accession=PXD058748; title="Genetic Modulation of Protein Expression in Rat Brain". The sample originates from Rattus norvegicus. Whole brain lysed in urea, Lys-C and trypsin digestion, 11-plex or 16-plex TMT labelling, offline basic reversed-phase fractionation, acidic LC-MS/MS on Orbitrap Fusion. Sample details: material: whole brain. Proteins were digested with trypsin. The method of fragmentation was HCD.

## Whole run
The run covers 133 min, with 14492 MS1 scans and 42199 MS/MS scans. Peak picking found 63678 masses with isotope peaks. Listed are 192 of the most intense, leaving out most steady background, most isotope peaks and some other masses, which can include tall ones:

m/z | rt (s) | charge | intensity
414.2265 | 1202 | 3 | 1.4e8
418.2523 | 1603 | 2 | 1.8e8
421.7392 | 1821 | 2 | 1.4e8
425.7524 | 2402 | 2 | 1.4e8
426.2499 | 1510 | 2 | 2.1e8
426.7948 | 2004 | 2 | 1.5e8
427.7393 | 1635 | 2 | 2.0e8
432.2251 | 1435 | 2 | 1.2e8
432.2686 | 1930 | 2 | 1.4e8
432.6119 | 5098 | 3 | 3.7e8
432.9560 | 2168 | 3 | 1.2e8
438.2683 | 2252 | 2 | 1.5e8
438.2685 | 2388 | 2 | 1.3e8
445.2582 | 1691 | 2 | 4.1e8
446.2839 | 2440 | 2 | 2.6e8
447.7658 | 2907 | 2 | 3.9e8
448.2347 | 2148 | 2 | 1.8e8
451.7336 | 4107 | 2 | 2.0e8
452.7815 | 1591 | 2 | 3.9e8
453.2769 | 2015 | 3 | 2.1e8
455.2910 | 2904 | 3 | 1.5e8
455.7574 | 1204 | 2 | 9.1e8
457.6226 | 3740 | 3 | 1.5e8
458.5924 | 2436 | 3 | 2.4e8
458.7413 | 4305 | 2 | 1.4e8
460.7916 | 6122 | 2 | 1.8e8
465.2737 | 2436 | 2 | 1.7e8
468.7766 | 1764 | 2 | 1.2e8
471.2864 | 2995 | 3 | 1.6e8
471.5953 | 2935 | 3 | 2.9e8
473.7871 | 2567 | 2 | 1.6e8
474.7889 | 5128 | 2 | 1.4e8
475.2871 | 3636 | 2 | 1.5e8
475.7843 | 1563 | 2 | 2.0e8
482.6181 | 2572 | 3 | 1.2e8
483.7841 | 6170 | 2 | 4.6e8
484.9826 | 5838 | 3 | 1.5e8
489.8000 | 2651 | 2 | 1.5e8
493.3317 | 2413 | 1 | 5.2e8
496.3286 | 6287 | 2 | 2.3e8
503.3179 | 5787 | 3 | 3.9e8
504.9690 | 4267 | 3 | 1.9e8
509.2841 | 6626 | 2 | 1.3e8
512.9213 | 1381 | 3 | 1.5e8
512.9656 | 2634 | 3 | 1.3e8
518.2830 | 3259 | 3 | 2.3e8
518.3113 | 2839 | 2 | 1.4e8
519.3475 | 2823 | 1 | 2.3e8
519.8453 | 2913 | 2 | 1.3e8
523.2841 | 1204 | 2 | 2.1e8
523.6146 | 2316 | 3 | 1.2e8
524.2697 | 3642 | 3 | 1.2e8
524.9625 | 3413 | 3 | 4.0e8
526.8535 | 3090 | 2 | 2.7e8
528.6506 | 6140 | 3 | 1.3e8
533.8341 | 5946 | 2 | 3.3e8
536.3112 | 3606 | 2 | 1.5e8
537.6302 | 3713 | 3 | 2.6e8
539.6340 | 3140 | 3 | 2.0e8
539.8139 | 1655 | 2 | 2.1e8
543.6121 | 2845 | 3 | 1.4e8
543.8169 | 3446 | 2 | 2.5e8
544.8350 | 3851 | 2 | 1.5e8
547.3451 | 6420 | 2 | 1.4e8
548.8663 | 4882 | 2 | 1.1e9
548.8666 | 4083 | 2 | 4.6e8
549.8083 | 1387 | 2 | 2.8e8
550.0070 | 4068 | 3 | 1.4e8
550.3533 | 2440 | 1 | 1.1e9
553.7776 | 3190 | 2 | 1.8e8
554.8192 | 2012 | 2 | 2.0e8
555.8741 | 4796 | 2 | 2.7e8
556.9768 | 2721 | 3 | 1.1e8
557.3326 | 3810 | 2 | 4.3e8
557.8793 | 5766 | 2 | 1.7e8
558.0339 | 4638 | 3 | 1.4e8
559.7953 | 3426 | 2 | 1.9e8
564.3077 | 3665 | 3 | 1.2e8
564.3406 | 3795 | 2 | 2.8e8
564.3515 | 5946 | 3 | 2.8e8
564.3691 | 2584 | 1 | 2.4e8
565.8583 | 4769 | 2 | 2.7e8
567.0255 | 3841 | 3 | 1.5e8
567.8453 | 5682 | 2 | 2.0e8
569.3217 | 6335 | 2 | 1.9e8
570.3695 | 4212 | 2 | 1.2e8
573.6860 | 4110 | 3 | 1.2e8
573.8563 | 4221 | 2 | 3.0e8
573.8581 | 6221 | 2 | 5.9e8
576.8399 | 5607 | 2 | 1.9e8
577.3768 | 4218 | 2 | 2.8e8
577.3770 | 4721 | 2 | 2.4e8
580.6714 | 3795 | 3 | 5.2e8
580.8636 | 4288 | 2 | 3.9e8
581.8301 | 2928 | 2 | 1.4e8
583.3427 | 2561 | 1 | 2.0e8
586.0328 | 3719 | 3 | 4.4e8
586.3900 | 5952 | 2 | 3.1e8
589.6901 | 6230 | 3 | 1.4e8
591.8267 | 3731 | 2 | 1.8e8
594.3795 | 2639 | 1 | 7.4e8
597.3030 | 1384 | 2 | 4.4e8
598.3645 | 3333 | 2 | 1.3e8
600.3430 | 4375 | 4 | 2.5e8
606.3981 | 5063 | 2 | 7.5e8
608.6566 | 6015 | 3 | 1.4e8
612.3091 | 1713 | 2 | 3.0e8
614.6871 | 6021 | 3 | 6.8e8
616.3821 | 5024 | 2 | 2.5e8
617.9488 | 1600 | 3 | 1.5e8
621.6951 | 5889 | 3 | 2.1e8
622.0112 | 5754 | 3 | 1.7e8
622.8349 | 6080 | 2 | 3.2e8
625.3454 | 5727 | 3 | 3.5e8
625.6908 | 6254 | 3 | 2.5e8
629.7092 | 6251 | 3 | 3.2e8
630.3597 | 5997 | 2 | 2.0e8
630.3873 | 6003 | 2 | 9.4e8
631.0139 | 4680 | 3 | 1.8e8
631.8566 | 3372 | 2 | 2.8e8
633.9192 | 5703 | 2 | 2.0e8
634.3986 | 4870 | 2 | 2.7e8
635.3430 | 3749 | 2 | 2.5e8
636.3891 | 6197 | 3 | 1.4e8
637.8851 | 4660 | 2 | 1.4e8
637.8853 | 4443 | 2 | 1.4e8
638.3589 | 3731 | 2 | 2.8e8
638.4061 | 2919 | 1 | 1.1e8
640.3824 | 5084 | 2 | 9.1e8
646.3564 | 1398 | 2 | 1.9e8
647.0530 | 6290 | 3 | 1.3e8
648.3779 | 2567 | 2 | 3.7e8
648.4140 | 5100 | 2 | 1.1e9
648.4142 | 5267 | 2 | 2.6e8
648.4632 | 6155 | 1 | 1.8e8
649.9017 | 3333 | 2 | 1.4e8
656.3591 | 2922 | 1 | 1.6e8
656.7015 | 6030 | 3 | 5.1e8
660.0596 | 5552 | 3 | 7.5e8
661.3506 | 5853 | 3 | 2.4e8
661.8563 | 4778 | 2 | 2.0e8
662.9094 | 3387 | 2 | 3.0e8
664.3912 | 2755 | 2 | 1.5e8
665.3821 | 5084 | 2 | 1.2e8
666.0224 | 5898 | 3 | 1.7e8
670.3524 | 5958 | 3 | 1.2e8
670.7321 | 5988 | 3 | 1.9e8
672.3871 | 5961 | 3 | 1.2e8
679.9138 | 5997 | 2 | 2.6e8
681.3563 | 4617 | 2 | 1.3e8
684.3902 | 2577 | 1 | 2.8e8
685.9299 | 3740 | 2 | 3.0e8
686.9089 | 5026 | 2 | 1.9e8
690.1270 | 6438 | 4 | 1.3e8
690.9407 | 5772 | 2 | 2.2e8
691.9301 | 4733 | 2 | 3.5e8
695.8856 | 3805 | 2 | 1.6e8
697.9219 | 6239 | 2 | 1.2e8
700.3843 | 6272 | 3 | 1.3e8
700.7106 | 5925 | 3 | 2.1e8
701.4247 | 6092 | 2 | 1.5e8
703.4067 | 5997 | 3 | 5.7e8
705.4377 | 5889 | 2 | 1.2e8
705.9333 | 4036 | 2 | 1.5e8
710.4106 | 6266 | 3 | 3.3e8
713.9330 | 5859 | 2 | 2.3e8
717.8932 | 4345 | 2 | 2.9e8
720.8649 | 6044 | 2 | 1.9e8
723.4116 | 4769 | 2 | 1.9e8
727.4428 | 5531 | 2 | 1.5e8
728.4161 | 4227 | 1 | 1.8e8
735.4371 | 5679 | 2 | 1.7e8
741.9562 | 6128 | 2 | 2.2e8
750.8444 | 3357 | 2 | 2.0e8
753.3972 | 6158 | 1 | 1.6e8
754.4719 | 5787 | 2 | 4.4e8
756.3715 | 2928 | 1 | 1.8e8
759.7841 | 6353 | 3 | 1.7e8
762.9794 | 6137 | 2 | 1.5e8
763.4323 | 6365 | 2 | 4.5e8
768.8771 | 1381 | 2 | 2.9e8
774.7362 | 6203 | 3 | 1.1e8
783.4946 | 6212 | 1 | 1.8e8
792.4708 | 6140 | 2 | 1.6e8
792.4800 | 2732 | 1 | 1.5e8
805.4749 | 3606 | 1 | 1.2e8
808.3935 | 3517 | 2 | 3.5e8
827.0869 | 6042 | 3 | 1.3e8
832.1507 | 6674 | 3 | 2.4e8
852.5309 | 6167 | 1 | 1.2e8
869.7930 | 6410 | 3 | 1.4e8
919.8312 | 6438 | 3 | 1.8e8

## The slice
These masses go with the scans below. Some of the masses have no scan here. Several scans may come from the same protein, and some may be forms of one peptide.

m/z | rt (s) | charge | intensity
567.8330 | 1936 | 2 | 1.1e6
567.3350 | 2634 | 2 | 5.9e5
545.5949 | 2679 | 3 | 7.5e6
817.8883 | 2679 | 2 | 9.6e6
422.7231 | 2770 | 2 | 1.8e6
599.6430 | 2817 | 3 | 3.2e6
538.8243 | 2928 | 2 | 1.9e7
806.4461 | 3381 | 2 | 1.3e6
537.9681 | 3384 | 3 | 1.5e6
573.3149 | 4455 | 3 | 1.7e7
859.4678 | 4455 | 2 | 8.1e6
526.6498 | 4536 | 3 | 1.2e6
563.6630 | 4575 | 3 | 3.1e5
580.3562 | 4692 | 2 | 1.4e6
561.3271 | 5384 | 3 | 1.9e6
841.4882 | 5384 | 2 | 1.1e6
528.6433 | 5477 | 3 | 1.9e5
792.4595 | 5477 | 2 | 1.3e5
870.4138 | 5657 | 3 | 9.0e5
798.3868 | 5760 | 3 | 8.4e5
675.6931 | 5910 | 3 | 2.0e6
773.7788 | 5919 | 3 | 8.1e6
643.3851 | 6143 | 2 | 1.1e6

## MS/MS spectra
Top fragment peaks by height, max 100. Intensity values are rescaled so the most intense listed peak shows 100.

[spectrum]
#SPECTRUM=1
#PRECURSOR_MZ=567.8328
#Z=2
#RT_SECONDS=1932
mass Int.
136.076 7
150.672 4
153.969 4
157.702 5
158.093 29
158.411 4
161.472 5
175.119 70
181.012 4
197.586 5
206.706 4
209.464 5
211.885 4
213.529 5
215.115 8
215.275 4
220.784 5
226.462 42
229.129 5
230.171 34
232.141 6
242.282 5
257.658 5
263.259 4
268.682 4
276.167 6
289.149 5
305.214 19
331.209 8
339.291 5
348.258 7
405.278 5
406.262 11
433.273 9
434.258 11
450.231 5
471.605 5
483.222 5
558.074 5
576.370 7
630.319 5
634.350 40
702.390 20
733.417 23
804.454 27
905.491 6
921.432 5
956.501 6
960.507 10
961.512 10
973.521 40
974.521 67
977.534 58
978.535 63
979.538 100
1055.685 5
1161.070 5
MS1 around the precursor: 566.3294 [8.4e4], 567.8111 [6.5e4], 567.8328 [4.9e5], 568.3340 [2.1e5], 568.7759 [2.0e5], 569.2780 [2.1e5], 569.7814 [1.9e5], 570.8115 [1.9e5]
Best match: (+304.21)-QGSGVAVGR
Confidence: almost certain
Fragment annotation: 158.093 = y1-NH3, 175.119 = y1, 215.115 = y2-NH3, 232.141 = y2, 305.214 = intact tag, 331.209 = y3, 405.278 = a1, 433.273 = b1, 634.350 = b4, 702.390 = y8, 733.417 = b5, 804.454 = b6

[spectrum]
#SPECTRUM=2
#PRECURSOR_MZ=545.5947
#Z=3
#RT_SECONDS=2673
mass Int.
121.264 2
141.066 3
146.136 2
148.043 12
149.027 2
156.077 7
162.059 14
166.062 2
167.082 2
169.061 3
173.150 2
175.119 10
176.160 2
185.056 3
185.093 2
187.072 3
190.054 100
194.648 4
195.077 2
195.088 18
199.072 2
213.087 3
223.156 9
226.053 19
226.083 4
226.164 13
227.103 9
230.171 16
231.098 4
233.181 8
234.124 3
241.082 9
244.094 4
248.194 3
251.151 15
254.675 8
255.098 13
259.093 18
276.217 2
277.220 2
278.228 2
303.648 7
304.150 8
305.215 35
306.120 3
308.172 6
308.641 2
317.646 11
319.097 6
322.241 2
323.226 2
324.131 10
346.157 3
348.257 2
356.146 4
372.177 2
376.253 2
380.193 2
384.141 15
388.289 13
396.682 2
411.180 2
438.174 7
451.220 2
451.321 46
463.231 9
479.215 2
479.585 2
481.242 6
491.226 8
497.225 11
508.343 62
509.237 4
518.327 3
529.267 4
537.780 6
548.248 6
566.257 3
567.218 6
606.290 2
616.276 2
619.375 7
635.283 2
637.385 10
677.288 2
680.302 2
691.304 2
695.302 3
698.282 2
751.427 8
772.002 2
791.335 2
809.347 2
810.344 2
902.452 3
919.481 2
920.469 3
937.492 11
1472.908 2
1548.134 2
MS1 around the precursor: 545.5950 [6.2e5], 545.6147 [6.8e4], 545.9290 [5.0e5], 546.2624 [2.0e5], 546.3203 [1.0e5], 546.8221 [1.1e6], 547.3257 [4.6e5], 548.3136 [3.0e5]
Best match: (+42.01)-M(+15.99)EELHGENEGK(+304.21)
Confidence: almost certain
Fragment annotation: 162.059 = a1, 190.054 = b1, 226.164 = y1^2, 254.675 = y2^2, 255.098 = b2-CH4SO, 305.215 = intact tag, 306.120 = internal HGE-H2O, 308.172 = internal LHG, 319.097 = b2, 324.131 = internal HGE, 372.177 = internal EEL, 380.193 = internal ELH, 384.141 = b3-CH4SO, 438.174 = internal HGEN, 451.321 = y1, 497.225 = b4-CH4SO, 508.343 = y2, 509.237 = internal EELH, 529.267 = y7-NH3^2, 537.780 = y7^2, 619.375 = y3-H2O, 637.385 = y3, 691.304 = b6-CH4SO, 698.282 = b5, 751.427 = y4, 919.481 = y6-H2O, 920.469 = y6-NH3, 937.492 = y6

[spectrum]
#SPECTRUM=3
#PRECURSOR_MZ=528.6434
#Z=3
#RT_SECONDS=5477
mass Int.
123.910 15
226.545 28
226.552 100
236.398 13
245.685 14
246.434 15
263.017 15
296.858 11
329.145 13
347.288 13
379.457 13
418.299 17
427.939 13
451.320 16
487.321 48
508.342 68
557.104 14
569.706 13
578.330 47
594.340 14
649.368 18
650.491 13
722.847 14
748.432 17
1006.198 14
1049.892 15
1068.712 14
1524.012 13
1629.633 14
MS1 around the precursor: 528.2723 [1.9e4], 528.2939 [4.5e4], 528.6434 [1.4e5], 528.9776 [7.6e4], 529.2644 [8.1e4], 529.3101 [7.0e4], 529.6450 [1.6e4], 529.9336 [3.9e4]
Best match: (+304.21)-LC(+57.02)AVNDVGK(+304.21)
Confidence: highly likely
Fragment annotation: 329.145 = internal VND, 418.299 = b1, 451.320 = y1, 508.342 = y2, 578.330 = b2, 649.368 = b3, 748.432 = b4

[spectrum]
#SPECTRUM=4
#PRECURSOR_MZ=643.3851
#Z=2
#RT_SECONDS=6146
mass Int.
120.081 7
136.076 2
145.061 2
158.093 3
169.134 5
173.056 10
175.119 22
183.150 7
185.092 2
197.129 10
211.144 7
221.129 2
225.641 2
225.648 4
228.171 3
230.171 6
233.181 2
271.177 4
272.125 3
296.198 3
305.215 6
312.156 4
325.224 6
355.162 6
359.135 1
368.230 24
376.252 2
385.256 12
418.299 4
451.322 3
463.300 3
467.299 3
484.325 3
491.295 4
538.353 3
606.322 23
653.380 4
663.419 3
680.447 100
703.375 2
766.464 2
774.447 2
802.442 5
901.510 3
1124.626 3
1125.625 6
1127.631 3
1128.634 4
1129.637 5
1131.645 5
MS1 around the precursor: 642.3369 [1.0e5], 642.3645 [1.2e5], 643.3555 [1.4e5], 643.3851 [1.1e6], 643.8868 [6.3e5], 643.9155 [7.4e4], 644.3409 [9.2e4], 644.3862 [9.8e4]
Best match: (+304.21)-WDPVVPLR
Confidence: almost certain
Fragment annotation: 158.093 = y1-NH3, 169.134 = internal PV-CO, 175.119 = y1, 183.150 = internal PL-CO, 197.129 = internal PV, 211.144 = internal PL, 271.177 = y2-NH3, 296.198 = internal PVV, 305.215 = intact tag, 312.156 = internal DPV, 368.230 = y3-NH3, 385.256 = y3, 463.300 = a1, 467.299 = y4-NH3, 484.325 = y4, 491.295 = b1, 606.322 = b2, 663.419 = y6-NH3, 680.447 = y6, 703.375 = b3, 774.447 = a4, 802.442 = b4, 901.510 = b5

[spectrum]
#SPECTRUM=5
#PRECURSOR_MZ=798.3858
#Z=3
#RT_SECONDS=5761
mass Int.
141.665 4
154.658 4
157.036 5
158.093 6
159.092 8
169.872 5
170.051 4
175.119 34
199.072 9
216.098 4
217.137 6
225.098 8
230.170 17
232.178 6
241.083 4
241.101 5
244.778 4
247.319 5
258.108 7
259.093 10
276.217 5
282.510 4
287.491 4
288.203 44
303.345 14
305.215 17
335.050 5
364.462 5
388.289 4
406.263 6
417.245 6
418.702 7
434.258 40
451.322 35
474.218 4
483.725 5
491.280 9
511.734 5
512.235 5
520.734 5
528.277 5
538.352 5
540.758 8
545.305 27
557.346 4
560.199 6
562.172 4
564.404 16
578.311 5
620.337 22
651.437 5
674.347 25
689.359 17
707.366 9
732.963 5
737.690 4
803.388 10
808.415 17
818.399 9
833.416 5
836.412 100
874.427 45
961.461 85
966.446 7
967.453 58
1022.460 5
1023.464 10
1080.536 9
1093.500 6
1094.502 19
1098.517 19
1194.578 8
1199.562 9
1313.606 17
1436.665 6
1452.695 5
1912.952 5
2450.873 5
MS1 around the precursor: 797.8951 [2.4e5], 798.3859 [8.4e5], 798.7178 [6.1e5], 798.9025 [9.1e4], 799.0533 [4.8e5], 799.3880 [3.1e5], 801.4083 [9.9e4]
Best match: (+304.21)-EWSEMINTHSAEEQEIR
Confidence: almost certain
Fragment annotation: 158.093 = y1-NH3, 159.092 = Imm-W, 175.119 = y1, 216.098 = internal NT, 225.098 = internal HS, 241.083 = internal EE-H2O, 258.108 = internal EQ, 259.093 = internal EE, 288.203 = y2, 305.215 = intact tag, 406.263 = a1, 417.245 = y3, 434.258 = b1, 528.277 = y4-NH3, 540.758 = y9-H2O^2, 545.305 = y4, 620.337 = b2, 674.347 = y5, 689.359 = b3-H2O, 707.366 = b3, 803.388 = y6, 808.415 = a4, 818.399 = b4-H2O, 836.412 = b4, 874.427 = y7, 961.461 = y8, 967.453 = b5, 1080.536 = b6, 1098.517 = y9, 1194.578 = b7, 1199.562 = y10, 1313.606 = y11

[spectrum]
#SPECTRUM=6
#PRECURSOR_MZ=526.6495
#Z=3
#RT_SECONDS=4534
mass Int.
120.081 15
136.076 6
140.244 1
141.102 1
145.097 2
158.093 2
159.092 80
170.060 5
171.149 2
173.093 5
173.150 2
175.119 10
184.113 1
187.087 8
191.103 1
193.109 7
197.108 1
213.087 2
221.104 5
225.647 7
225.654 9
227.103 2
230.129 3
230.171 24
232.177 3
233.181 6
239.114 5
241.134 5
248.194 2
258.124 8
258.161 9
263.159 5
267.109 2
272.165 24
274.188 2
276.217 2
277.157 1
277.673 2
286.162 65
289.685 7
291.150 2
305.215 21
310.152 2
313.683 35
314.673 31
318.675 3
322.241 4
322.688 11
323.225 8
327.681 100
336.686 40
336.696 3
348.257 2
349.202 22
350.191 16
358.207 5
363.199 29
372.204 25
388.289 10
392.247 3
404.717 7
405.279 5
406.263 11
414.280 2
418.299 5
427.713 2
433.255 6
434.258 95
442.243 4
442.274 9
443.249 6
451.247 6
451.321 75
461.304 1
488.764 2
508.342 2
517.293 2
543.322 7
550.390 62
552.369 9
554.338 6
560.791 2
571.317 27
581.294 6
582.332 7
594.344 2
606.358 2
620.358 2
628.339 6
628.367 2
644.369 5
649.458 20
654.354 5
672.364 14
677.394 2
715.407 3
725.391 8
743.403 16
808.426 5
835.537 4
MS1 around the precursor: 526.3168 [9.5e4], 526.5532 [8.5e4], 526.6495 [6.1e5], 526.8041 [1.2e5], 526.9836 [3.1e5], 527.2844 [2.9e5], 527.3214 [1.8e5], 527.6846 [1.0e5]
Best match: (+304.21)-EHTAWVVK(+304.21)
Confidence: almost certain
Fragment annotation: 145.097 = internal TA-CO, 159.092 = Imm-W, 173.093 = internal TA, 221.104 = internal HT-H2O, 230.129 = internal AW-CO, 239.114 = internal HT, 258.124 = internal AW, 277.157 = b2-H2O^2, 286.162 = b2^2, 305.215 = intact tag, 310.152 = internal HTA, 327.681 = b3-H2O^2, 336.686 = b3^2, 363.199 = b4-H2O^2, 372.204 = b4^2, 406.263 = a1, 434.258 = b1, 451.321 = y1, 543.322 = a2, 550.390 = y2, 571.317 = b2, 644.369 = a3, 649.458 = y3, 654.354 = b3-H2O, 672.364 = b3, 715.407 = a4, 725.391 = b4-H2O, 743.403 = b4, 835.537 = y4

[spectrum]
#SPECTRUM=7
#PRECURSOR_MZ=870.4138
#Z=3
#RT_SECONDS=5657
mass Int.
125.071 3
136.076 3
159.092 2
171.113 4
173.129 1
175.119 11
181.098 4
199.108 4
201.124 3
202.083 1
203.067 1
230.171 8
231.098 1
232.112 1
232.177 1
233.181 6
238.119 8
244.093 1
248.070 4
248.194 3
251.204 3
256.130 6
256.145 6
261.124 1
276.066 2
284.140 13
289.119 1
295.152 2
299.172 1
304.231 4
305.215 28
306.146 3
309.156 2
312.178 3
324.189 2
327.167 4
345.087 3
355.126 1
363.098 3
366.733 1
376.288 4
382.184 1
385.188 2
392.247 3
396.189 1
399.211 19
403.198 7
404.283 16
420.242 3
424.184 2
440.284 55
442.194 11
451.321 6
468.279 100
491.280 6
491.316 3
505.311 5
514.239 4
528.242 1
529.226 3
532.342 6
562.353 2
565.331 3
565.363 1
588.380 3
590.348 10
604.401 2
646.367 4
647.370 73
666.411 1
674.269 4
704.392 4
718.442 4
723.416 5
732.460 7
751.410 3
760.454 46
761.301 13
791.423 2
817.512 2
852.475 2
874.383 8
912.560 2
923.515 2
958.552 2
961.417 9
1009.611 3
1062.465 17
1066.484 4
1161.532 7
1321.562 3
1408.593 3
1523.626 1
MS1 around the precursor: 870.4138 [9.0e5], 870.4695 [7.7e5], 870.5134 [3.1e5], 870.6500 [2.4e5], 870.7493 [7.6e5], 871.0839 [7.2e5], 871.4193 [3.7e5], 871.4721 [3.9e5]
Best match: (+304.21)-VQDIPTGADSC(+57.02)VTSLSC(+57.02)DSHR
Confidence: almost certain
Fragment annotation: 175.119 = y1, 238.119 = internal PTG-H2O, 244.093 = internal GAD, 256.130 = internal PTG, 295.152 = y2-NH3, 305.215 = intact tag, 312.178 = y2, 327.167 = internal PTGA, 345.087 = internal DSC(+57.02)-H2O, 363.098 = internal DSC(+57.02), 376.288 = a1, 382.184 = y3-NH3, 399.211 = y3, 404.283 = b1, 442.194 = internal PTGAD, 514.239 = y4, 529.226 = internal PTGADS, 532.342 = b2, 647.370 = b3, 674.269 = y5, 732.460 = a4, 760.454 = b4, 761.301 = y6, 874.383 = y7, 958.552 = b6, 961.417 = y8, 1062.465 = y9, 1161.532 = y10, 1321.562 = y11, 1408.593 = y12, 1523.626 = y13

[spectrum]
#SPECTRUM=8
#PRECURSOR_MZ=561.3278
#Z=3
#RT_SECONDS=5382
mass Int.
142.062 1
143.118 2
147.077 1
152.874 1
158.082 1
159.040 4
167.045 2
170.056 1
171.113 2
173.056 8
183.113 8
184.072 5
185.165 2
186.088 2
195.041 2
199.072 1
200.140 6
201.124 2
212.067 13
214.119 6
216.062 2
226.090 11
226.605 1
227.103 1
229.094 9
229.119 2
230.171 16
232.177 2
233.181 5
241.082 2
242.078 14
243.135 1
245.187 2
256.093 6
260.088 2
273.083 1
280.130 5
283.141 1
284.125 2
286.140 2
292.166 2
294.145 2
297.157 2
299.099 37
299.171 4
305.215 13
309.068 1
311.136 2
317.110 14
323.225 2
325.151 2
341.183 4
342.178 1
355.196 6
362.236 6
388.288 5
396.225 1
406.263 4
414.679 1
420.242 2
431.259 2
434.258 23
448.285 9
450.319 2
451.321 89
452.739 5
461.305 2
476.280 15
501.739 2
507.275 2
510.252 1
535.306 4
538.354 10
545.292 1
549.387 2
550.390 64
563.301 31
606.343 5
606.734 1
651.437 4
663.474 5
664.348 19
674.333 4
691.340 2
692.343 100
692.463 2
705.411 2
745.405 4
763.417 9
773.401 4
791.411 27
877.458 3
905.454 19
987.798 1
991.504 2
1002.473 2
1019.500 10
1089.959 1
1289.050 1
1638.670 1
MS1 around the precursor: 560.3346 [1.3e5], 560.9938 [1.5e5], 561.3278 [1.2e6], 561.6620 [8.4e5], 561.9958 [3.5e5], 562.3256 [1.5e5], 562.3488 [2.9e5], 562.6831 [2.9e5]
Best match: (+304.21)-EEEVNNLVK(+304.21)
Confidence: almost certain
Fragment annotation: 201.124 = internal EV-CO, 214.119 = internal VN, 229.094 = internal NN, 229.119 = internal EV, 305.215 = intact tag, 342.178 = internal NNL, 406.263 = a1, 434.258 = b1, 451.321 = y1, 535.306 = a2, 545.292 = b2-H2O, 550.390 = y2, 563.301 = b2, 663.474 = y3, 664.348 = a3, 674.333 = b3-H2O, 692.343 = b3, 763.417 = a4, 773.401 = b4-H2O, 791.411 = b4, 877.458 = a5, 905.454 = b5, 991.504 = a6, 1002.473 = b6-NH3, 1019.500 = b6

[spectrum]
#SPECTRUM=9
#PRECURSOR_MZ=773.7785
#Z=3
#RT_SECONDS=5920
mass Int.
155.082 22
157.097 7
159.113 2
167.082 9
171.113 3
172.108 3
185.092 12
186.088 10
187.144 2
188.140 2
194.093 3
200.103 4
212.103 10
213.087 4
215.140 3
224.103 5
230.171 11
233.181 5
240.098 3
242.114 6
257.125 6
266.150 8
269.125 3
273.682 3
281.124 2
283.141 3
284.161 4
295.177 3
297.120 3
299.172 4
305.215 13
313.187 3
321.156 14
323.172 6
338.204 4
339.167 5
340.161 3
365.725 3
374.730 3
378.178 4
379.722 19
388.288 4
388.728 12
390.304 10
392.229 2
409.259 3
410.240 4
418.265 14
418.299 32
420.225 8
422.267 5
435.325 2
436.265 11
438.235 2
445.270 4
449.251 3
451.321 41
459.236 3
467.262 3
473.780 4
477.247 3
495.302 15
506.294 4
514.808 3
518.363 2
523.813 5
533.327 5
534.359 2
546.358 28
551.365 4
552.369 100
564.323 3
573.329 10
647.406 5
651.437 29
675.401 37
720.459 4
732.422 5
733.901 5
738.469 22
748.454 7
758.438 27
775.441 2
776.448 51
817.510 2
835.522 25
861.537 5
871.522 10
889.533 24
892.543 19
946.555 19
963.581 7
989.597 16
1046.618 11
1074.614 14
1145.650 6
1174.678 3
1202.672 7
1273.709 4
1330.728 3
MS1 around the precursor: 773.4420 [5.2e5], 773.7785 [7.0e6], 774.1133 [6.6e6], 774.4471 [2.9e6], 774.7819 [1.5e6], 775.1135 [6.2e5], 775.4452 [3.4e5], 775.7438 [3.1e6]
Best match: (+304.21)-LQETLGQAGAGPGPSVTK(+304.21)
Confidence: almost certain
Fragment annotation: 155.082 = internal GP, 157.097 = internal PS-CO, 167.082 = internal PS-H2O, 171.113 = internal LG, 172.108 = internal QA-CO, 185.092 = internal PS, 186.088 = internal GQ, 187.144 = internal TL-CO, 200.103 = internal QA, 212.103 = internal GPG, 215.140 = internal TL, 224.103 = internal GPS-H2O, 242.114 = internal GPS, 257.125 = internal GQA, 266.150 = internal PSV-H2O, 283.141 = internal GAGP, 284.161 = internal PSV, 299.172 = internal LGQ, 305.215 = intact tag, 339.167 = internal PGPS, 390.304 = a1, 409.259 = y5-H2O^2, 418.265 = y5^2, 418.299 = b1, 438.235 = internal PGPSV, 451.321 = y1, 495.302 = y7^2, 514.808 = y8-H2O^2, 518.363 = a2, 523.813 = y8^2, 534.359 = y2-H2O, 546.358 = b2, 552.369 = y2, 647.406 = a3, 651.437 = y3, 675.401 = b3, 720.459 = y4-H2O, 738.469 = y4, 748.454 = a4, 758.438 = b4-H2O, 776.448 = b4, 817.510 = y5-H2O, 835.522 = y5, 861.537 = a5, 871.522 = b5-H2O, 889.533 = b5, 892.543 = y6, 946.555 = b6, 989.597 = y7, 1046.618 = y8, 1074.614 = b7, 1145.650 = b8, 1174.678 = y10, 1202.672 = b9, 1273.709 = b10, 1330.728 = b11

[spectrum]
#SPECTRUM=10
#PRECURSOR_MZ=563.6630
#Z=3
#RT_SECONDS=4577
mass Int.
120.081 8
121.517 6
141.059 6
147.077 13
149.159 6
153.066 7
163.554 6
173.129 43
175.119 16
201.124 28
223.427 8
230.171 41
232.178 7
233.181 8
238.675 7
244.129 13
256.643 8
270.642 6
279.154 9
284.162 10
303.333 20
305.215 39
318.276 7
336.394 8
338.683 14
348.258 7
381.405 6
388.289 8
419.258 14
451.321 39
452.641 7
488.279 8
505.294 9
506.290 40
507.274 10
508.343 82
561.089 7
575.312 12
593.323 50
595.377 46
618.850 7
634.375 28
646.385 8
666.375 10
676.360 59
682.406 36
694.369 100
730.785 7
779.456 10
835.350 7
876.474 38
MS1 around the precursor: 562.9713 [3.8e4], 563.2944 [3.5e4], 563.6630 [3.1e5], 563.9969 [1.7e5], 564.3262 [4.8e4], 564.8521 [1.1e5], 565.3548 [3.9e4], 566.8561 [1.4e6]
Best match: (+304.21)-NSSTISLSSGK(+304.21)
Confidence: almost certain
Fragment annotation: 173.129 = internal IS-CO, 201.124 = internal IS, 305.215 = intact tag, 419.258 = b1, 451.321 = y1, 488.279 = b2-H2O, 506.290 = b2, 508.343 = y2, 575.312 = b3-H2O, 593.323 = b3, 595.377 = y3, 666.375 = a4, 676.360 = b4-H2O, 682.406 = y4, 694.369 = b4, 876.474 = b6-H2O

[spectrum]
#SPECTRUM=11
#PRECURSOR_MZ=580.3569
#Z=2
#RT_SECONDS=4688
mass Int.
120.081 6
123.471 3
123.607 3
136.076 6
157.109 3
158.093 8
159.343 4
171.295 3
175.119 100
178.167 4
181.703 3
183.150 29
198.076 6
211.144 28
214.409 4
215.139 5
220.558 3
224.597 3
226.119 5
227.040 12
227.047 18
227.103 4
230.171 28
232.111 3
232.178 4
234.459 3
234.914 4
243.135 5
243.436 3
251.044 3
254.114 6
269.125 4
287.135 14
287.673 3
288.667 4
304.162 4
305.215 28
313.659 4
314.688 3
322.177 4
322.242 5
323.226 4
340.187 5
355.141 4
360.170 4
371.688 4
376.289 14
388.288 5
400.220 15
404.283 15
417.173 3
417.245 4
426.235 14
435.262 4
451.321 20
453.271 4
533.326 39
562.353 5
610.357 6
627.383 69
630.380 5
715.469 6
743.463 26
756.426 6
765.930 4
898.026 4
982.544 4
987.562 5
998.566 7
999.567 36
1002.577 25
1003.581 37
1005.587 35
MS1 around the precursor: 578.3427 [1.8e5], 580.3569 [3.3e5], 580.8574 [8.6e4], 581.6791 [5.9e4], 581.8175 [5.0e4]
Best match: (+304.21)-VEPIIER
Confidence: highly likely
Fragment annotation: 157.109 = y1-H2O, 158.093 = y1-NH3, 175.119 = y1, 287.135 = y2-NH3, 304.162 = y2, 305.215 = intact tag, 322.177 = internal EPI-H2O, 340.187 = internal EPI, 376.289 = a1, 400.220 = y3-NH3, 404.283 = b1, 417.245 = y3, 453.271 = internal EPII, 533.326 = b2, 610.357 = y5-NH3, 627.383 = y5, 630.380 = b3, 715.469 = a4, 743.463 = b4, 756.426 = y6

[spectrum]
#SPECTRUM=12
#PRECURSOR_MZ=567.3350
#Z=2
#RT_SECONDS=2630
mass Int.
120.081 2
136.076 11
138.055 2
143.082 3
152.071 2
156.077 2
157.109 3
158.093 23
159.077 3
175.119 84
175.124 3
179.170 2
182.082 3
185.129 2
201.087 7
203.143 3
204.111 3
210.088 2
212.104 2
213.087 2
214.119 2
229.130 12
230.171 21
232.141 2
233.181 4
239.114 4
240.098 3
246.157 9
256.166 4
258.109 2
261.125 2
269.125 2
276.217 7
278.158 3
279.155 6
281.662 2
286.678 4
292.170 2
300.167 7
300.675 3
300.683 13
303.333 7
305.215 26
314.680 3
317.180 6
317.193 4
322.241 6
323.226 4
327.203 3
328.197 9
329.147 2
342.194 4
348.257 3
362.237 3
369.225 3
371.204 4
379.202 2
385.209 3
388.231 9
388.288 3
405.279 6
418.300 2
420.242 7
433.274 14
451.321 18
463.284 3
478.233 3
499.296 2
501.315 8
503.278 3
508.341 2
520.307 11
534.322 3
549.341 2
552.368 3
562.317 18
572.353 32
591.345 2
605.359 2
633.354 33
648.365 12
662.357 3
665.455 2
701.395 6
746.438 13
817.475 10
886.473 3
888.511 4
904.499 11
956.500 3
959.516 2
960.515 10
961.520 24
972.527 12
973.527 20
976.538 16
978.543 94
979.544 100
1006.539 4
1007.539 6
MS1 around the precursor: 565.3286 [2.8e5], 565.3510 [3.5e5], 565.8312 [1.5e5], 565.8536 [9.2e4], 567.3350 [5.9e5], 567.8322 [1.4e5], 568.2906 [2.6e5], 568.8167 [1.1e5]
Best match: (+304.21)-QEALAAAR
Confidence: about even
Also possible: (+304.21)-QEAIAAAR (about even)
Mass alone cannot separate the I and L versions.
Fragment annotation under the best match: 157.109 = y1-H2O, 158.093 = y1-NH3, 175.119 = y1, 214.119 = internal AAA, 229.130 = y2-NH3, 246.157 = y2, 256.166 = internal ALA, 286.678 = y6^2, 300.167 = y3-NH3, 305.215 = intact tag, 317.193 = y3, 327.203 = internal ALAA, 342.194 = y7-H2O^2, 371.204 = y4-NH3, 385.209 = internal EALA, 388.231 = y4, 405.279 = a1, 433.274 = b1, 501.315 = y5, 534.322 = a2, 562.317 = b2, 572.353 = y6, 605.359 = a3, 633.354 = b3, 701.395 = y7, 746.438 = b4, 817.475 = b5, 888.511 = b6

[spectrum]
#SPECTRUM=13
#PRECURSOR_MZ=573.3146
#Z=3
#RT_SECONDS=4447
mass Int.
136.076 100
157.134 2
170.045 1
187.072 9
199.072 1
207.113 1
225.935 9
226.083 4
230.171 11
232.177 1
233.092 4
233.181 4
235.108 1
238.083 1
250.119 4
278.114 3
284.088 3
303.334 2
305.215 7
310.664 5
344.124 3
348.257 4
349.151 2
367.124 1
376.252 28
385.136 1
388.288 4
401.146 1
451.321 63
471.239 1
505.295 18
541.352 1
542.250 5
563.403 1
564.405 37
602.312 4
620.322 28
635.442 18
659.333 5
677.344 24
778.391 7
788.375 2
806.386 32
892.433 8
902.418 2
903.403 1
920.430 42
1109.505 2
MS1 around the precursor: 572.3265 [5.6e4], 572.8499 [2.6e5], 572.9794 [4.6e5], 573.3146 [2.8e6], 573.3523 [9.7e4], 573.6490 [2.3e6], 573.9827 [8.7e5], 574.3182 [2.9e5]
Best match: (+304.21)-AEDGENYAIK(+304.21)
Confidence: almost certain
Fragment annotation: 136.076 = Imm-Y, 187.072 = internal GE, 207.113 = internal YA-CO, 235.108 = internal YA, 250.119 = internal NY-CO, 278.114 = internal NY, 305.215 = intact tag, 348.257 = a1, 349.151 = internal NYA, 376.252 = b1, 451.321 = y1, 505.295 = b2, 564.405 = y2, 602.312 = b3-H2O, 620.322 = b3, 635.442 = y3, 659.333 = b4-H2O, 677.344 = b4, 778.391 = a5, 788.375 = b5-H2O, 806.386 = b5, 892.433 = a6, 902.418 = b6-H2O, 903.403 = b6-NH3, 920.430 = b6

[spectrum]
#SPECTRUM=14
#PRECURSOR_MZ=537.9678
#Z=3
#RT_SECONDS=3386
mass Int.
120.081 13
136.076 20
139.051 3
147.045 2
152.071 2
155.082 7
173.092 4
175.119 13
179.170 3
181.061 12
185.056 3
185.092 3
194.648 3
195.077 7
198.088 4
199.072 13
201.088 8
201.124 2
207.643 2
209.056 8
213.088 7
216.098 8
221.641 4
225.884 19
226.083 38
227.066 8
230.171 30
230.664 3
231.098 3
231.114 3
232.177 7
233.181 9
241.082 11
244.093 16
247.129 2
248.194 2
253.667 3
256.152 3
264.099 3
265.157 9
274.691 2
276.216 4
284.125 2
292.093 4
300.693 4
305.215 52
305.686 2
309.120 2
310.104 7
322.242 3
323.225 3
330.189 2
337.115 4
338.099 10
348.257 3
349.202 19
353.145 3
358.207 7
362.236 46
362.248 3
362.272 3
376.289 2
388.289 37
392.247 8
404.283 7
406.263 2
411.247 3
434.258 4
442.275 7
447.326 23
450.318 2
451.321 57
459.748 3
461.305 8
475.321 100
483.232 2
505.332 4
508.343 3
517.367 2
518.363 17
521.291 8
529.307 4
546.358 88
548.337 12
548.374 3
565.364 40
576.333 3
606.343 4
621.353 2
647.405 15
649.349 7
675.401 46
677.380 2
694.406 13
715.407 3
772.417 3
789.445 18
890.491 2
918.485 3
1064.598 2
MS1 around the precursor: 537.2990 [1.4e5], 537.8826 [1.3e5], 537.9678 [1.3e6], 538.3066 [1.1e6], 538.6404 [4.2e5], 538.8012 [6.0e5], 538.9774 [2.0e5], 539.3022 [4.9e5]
Best match: (+304.21)-GLAENEENK(+304.21)
Confidence: almost certain
Fragment annotation: 173.092 = internal AE-CO, 201.088 = internal AE, 216.098 = internal EN-CO, 226.083 = internal EN-H2O, 244.093 = internal EN, 305.215 = intact tag, 362.236 = b1, 447.326 = a2, 451.321 = y1, 475.321 = b2, 518.363 = a3, 546.358 = b3, 548.337 = y2-NH3, 565.364 = y2, 647.405 = a4, 675.401 = b4, 677.380 = y3-NH3, 694.406 = y3, 772.417 = b5-NH3, 789.445 = b5, 890.491 = a6, 918.485 = b6

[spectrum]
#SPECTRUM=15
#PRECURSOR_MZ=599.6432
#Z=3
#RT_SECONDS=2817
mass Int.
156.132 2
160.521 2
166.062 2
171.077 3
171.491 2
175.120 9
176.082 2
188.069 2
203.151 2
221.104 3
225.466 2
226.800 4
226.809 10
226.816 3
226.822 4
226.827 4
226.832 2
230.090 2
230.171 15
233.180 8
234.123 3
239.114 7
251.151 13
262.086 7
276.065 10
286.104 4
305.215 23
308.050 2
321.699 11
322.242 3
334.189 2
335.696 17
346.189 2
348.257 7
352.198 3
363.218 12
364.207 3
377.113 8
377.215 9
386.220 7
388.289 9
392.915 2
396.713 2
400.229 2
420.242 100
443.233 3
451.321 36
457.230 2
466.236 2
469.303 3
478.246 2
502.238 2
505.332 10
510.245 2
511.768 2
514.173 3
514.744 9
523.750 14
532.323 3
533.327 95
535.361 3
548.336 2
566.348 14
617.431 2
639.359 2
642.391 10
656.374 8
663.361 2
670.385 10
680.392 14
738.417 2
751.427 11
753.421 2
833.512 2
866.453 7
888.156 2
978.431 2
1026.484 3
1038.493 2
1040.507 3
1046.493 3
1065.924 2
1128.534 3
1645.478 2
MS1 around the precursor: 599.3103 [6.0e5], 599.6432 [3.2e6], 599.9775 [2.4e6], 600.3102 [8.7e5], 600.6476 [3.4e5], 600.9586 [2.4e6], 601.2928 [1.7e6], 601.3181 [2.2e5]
Best match: (+304.21)-DLHTC(+57.02)DANDK(+304.21)
Confidence: almost certain
Fragment annotation: 221.104 = internal HT-H2O, 239.114 = internal HT, 251.151 = internal LH, 262.086 = internal TC(+57.02), 276.065 = internal C(+57.02)D, 305.215 = intact tag, 334.189 = internal LHT-H2O, 335.696 = b3^2, 352.198 = internal LHT, 377.113 = internal TC(+57.02)D, 377.215 = b4-H2O^2, 386.220 = b4^2, 420.242 = b1, 451.321 = y1, 457.230 = b5-H2O^2, 466.236 = b5^2, 505.332 = a2, 514.173 = internal HTC(+57.02)D, 514.744 = b6-H2O^2, 523.750 = b6^2, 533.327 = b2, 548.336 = y2-H2O, 566.348 = y2, 642.391 = a3, 663.361 = y3-NH3, 670.385 = b3, 680.392 = y3, 751.427 = y4, 753.421 = b4-H2O, 866.453 = y5, 1026.484 = y6, 1046.493 = b6

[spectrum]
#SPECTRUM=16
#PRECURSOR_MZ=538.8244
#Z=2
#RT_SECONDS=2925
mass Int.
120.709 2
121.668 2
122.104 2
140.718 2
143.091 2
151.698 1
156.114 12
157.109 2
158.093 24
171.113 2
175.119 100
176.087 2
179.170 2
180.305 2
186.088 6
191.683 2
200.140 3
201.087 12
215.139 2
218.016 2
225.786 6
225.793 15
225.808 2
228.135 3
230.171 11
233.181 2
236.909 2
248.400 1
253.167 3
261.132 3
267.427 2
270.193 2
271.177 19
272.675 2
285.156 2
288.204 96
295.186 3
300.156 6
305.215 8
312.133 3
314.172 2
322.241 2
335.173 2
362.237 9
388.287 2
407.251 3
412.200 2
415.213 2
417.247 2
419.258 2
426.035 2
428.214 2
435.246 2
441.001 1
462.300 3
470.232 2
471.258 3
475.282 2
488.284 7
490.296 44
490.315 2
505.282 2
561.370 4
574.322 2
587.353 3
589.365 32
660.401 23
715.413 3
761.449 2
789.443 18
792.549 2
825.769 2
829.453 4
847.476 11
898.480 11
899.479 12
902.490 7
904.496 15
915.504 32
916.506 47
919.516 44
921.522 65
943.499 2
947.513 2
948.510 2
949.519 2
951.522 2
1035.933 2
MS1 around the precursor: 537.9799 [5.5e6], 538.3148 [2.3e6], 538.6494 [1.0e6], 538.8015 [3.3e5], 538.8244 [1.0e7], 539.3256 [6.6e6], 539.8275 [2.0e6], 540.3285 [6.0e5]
Best match: (+304.21)-GQVAELR
Confidence: highly likely
Fragment annotation: 157.109 = y1-H2O, 158.093 = y1-NH3, 171.113 = internal VA, 175.119 = y1, 200.140 = internal QV-CO, 201.087 = internal AE, 228.135 = internal QV, 270.193 = y2-H2O, 271.177 = y2-NH3, 288.204 = y2, 300.156 = internal VAE, 305.215 = intact tag, 314.172 = internal AEL, 362.237 = b1, 417.247 = y3, 428.214 = internal QVAE, 462.300 = a2, 471.258 = y4-NH3, 488.284 = y4, 490.296 = b2, 561.370 = a3, 587.353 = y5, 589.365 = b3, 660.401 = b4, 715.413 = y6, 761.449 = a5, 789.443 = b5

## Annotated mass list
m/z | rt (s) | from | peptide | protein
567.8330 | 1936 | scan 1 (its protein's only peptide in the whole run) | (+304.21)-QGSGVAVGR | RCG57798, isoform CRA_a (A6JHL9) (rests on one peptide)
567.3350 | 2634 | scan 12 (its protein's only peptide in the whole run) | (+304.21)-QEALAAAR (I or L uncertain) | Selenos (rests on one peptide)
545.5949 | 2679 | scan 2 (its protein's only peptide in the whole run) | (+42.01)-M(+15.99)EELHGENEGK(+304.21) | Tceal6 (rests on one peptide)
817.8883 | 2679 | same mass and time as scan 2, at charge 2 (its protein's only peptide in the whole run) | (+42.01)-M(+15.99)EELHGENEGK(+304.21) | Tceal6 (rests on one peptide)
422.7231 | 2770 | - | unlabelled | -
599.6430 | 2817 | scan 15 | (+304.21)-DLHTC(+57.02)DANDK(+304.21) | Moxd1
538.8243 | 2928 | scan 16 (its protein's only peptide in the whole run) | (+304.21)-GQVAELR | Ttc7b (rests on one peptide)
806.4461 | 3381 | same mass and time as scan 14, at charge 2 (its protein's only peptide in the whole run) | (+304.21)-GLAENEENK(+304.21) | Tmem259 (rests on one peptide)
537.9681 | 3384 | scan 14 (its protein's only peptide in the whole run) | (+304.21)-GLAENEENK(+304.21) | Tmem259 (rests on one peptide)
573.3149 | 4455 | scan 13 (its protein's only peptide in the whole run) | (+304.21)-AEDGENYAIK(+304.21) | Tbca (rests on one peptide)
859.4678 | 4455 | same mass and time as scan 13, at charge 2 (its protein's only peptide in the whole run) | (+304.21)-AEDGENYAIK(+304.21) | Tbca (rests on one peptide)
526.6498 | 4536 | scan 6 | (+304.21)-EHTAWVVK(+304.21) | Rptor
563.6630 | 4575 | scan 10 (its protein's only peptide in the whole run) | (+304.21)-NSSTISLSSGK(+304.21) | Slain1 (rests on one peptide)
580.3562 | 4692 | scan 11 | (+304.21)-VEPIIER | Moxd1
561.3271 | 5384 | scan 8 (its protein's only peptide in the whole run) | (+304.21)-EEEVNNLVK(+304.21) | Pecr (rests on one peptide)
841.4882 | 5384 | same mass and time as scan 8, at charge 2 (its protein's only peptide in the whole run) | (+304.21)-EEEVNNLVK(+304.21) | Pecr (rests on one peptide)
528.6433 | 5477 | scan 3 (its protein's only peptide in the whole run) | (+304.21)-LC(+57.02)AVNDVGK(+304.21) | Sdk2 (rests on one peptide)
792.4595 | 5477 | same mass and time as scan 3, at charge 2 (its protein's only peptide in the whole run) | (+304.21)-LC(+57.02)AVNDVGK(+304.21) | Sdk2 (rests on one peptide)
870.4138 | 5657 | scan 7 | (+304.21)-VQDIPTGADSC(+57.02)VTSLSC(+57.02)DSHR | Rptor
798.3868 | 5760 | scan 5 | (+304.21)-EWSEMINTHSAEEQEIR | Plcb4
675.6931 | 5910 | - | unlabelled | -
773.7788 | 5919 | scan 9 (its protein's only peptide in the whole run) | (+304.21)-LQETLGQAGAGPGPSVTK(+304.21) | Ptpn23 (rests on one peptide)
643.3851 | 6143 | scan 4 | (+304.21)-WDPVVPLR | Cntn2

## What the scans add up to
- Scans 6 and 7: 2 peptides of Regulatory associated protein of MTOR, complex 1 (Rptor, D3ZDU2). These scans cover residues 1176-1196 and 1227-1234 of its 1353 residues.
- Scans 11 and 15: 2 peptides of Monooxygenase, DBH-like 1 (Moxd1, A0ABK0LIP5). These scans cover residues 162-171 and 259-265 of its 650 residues.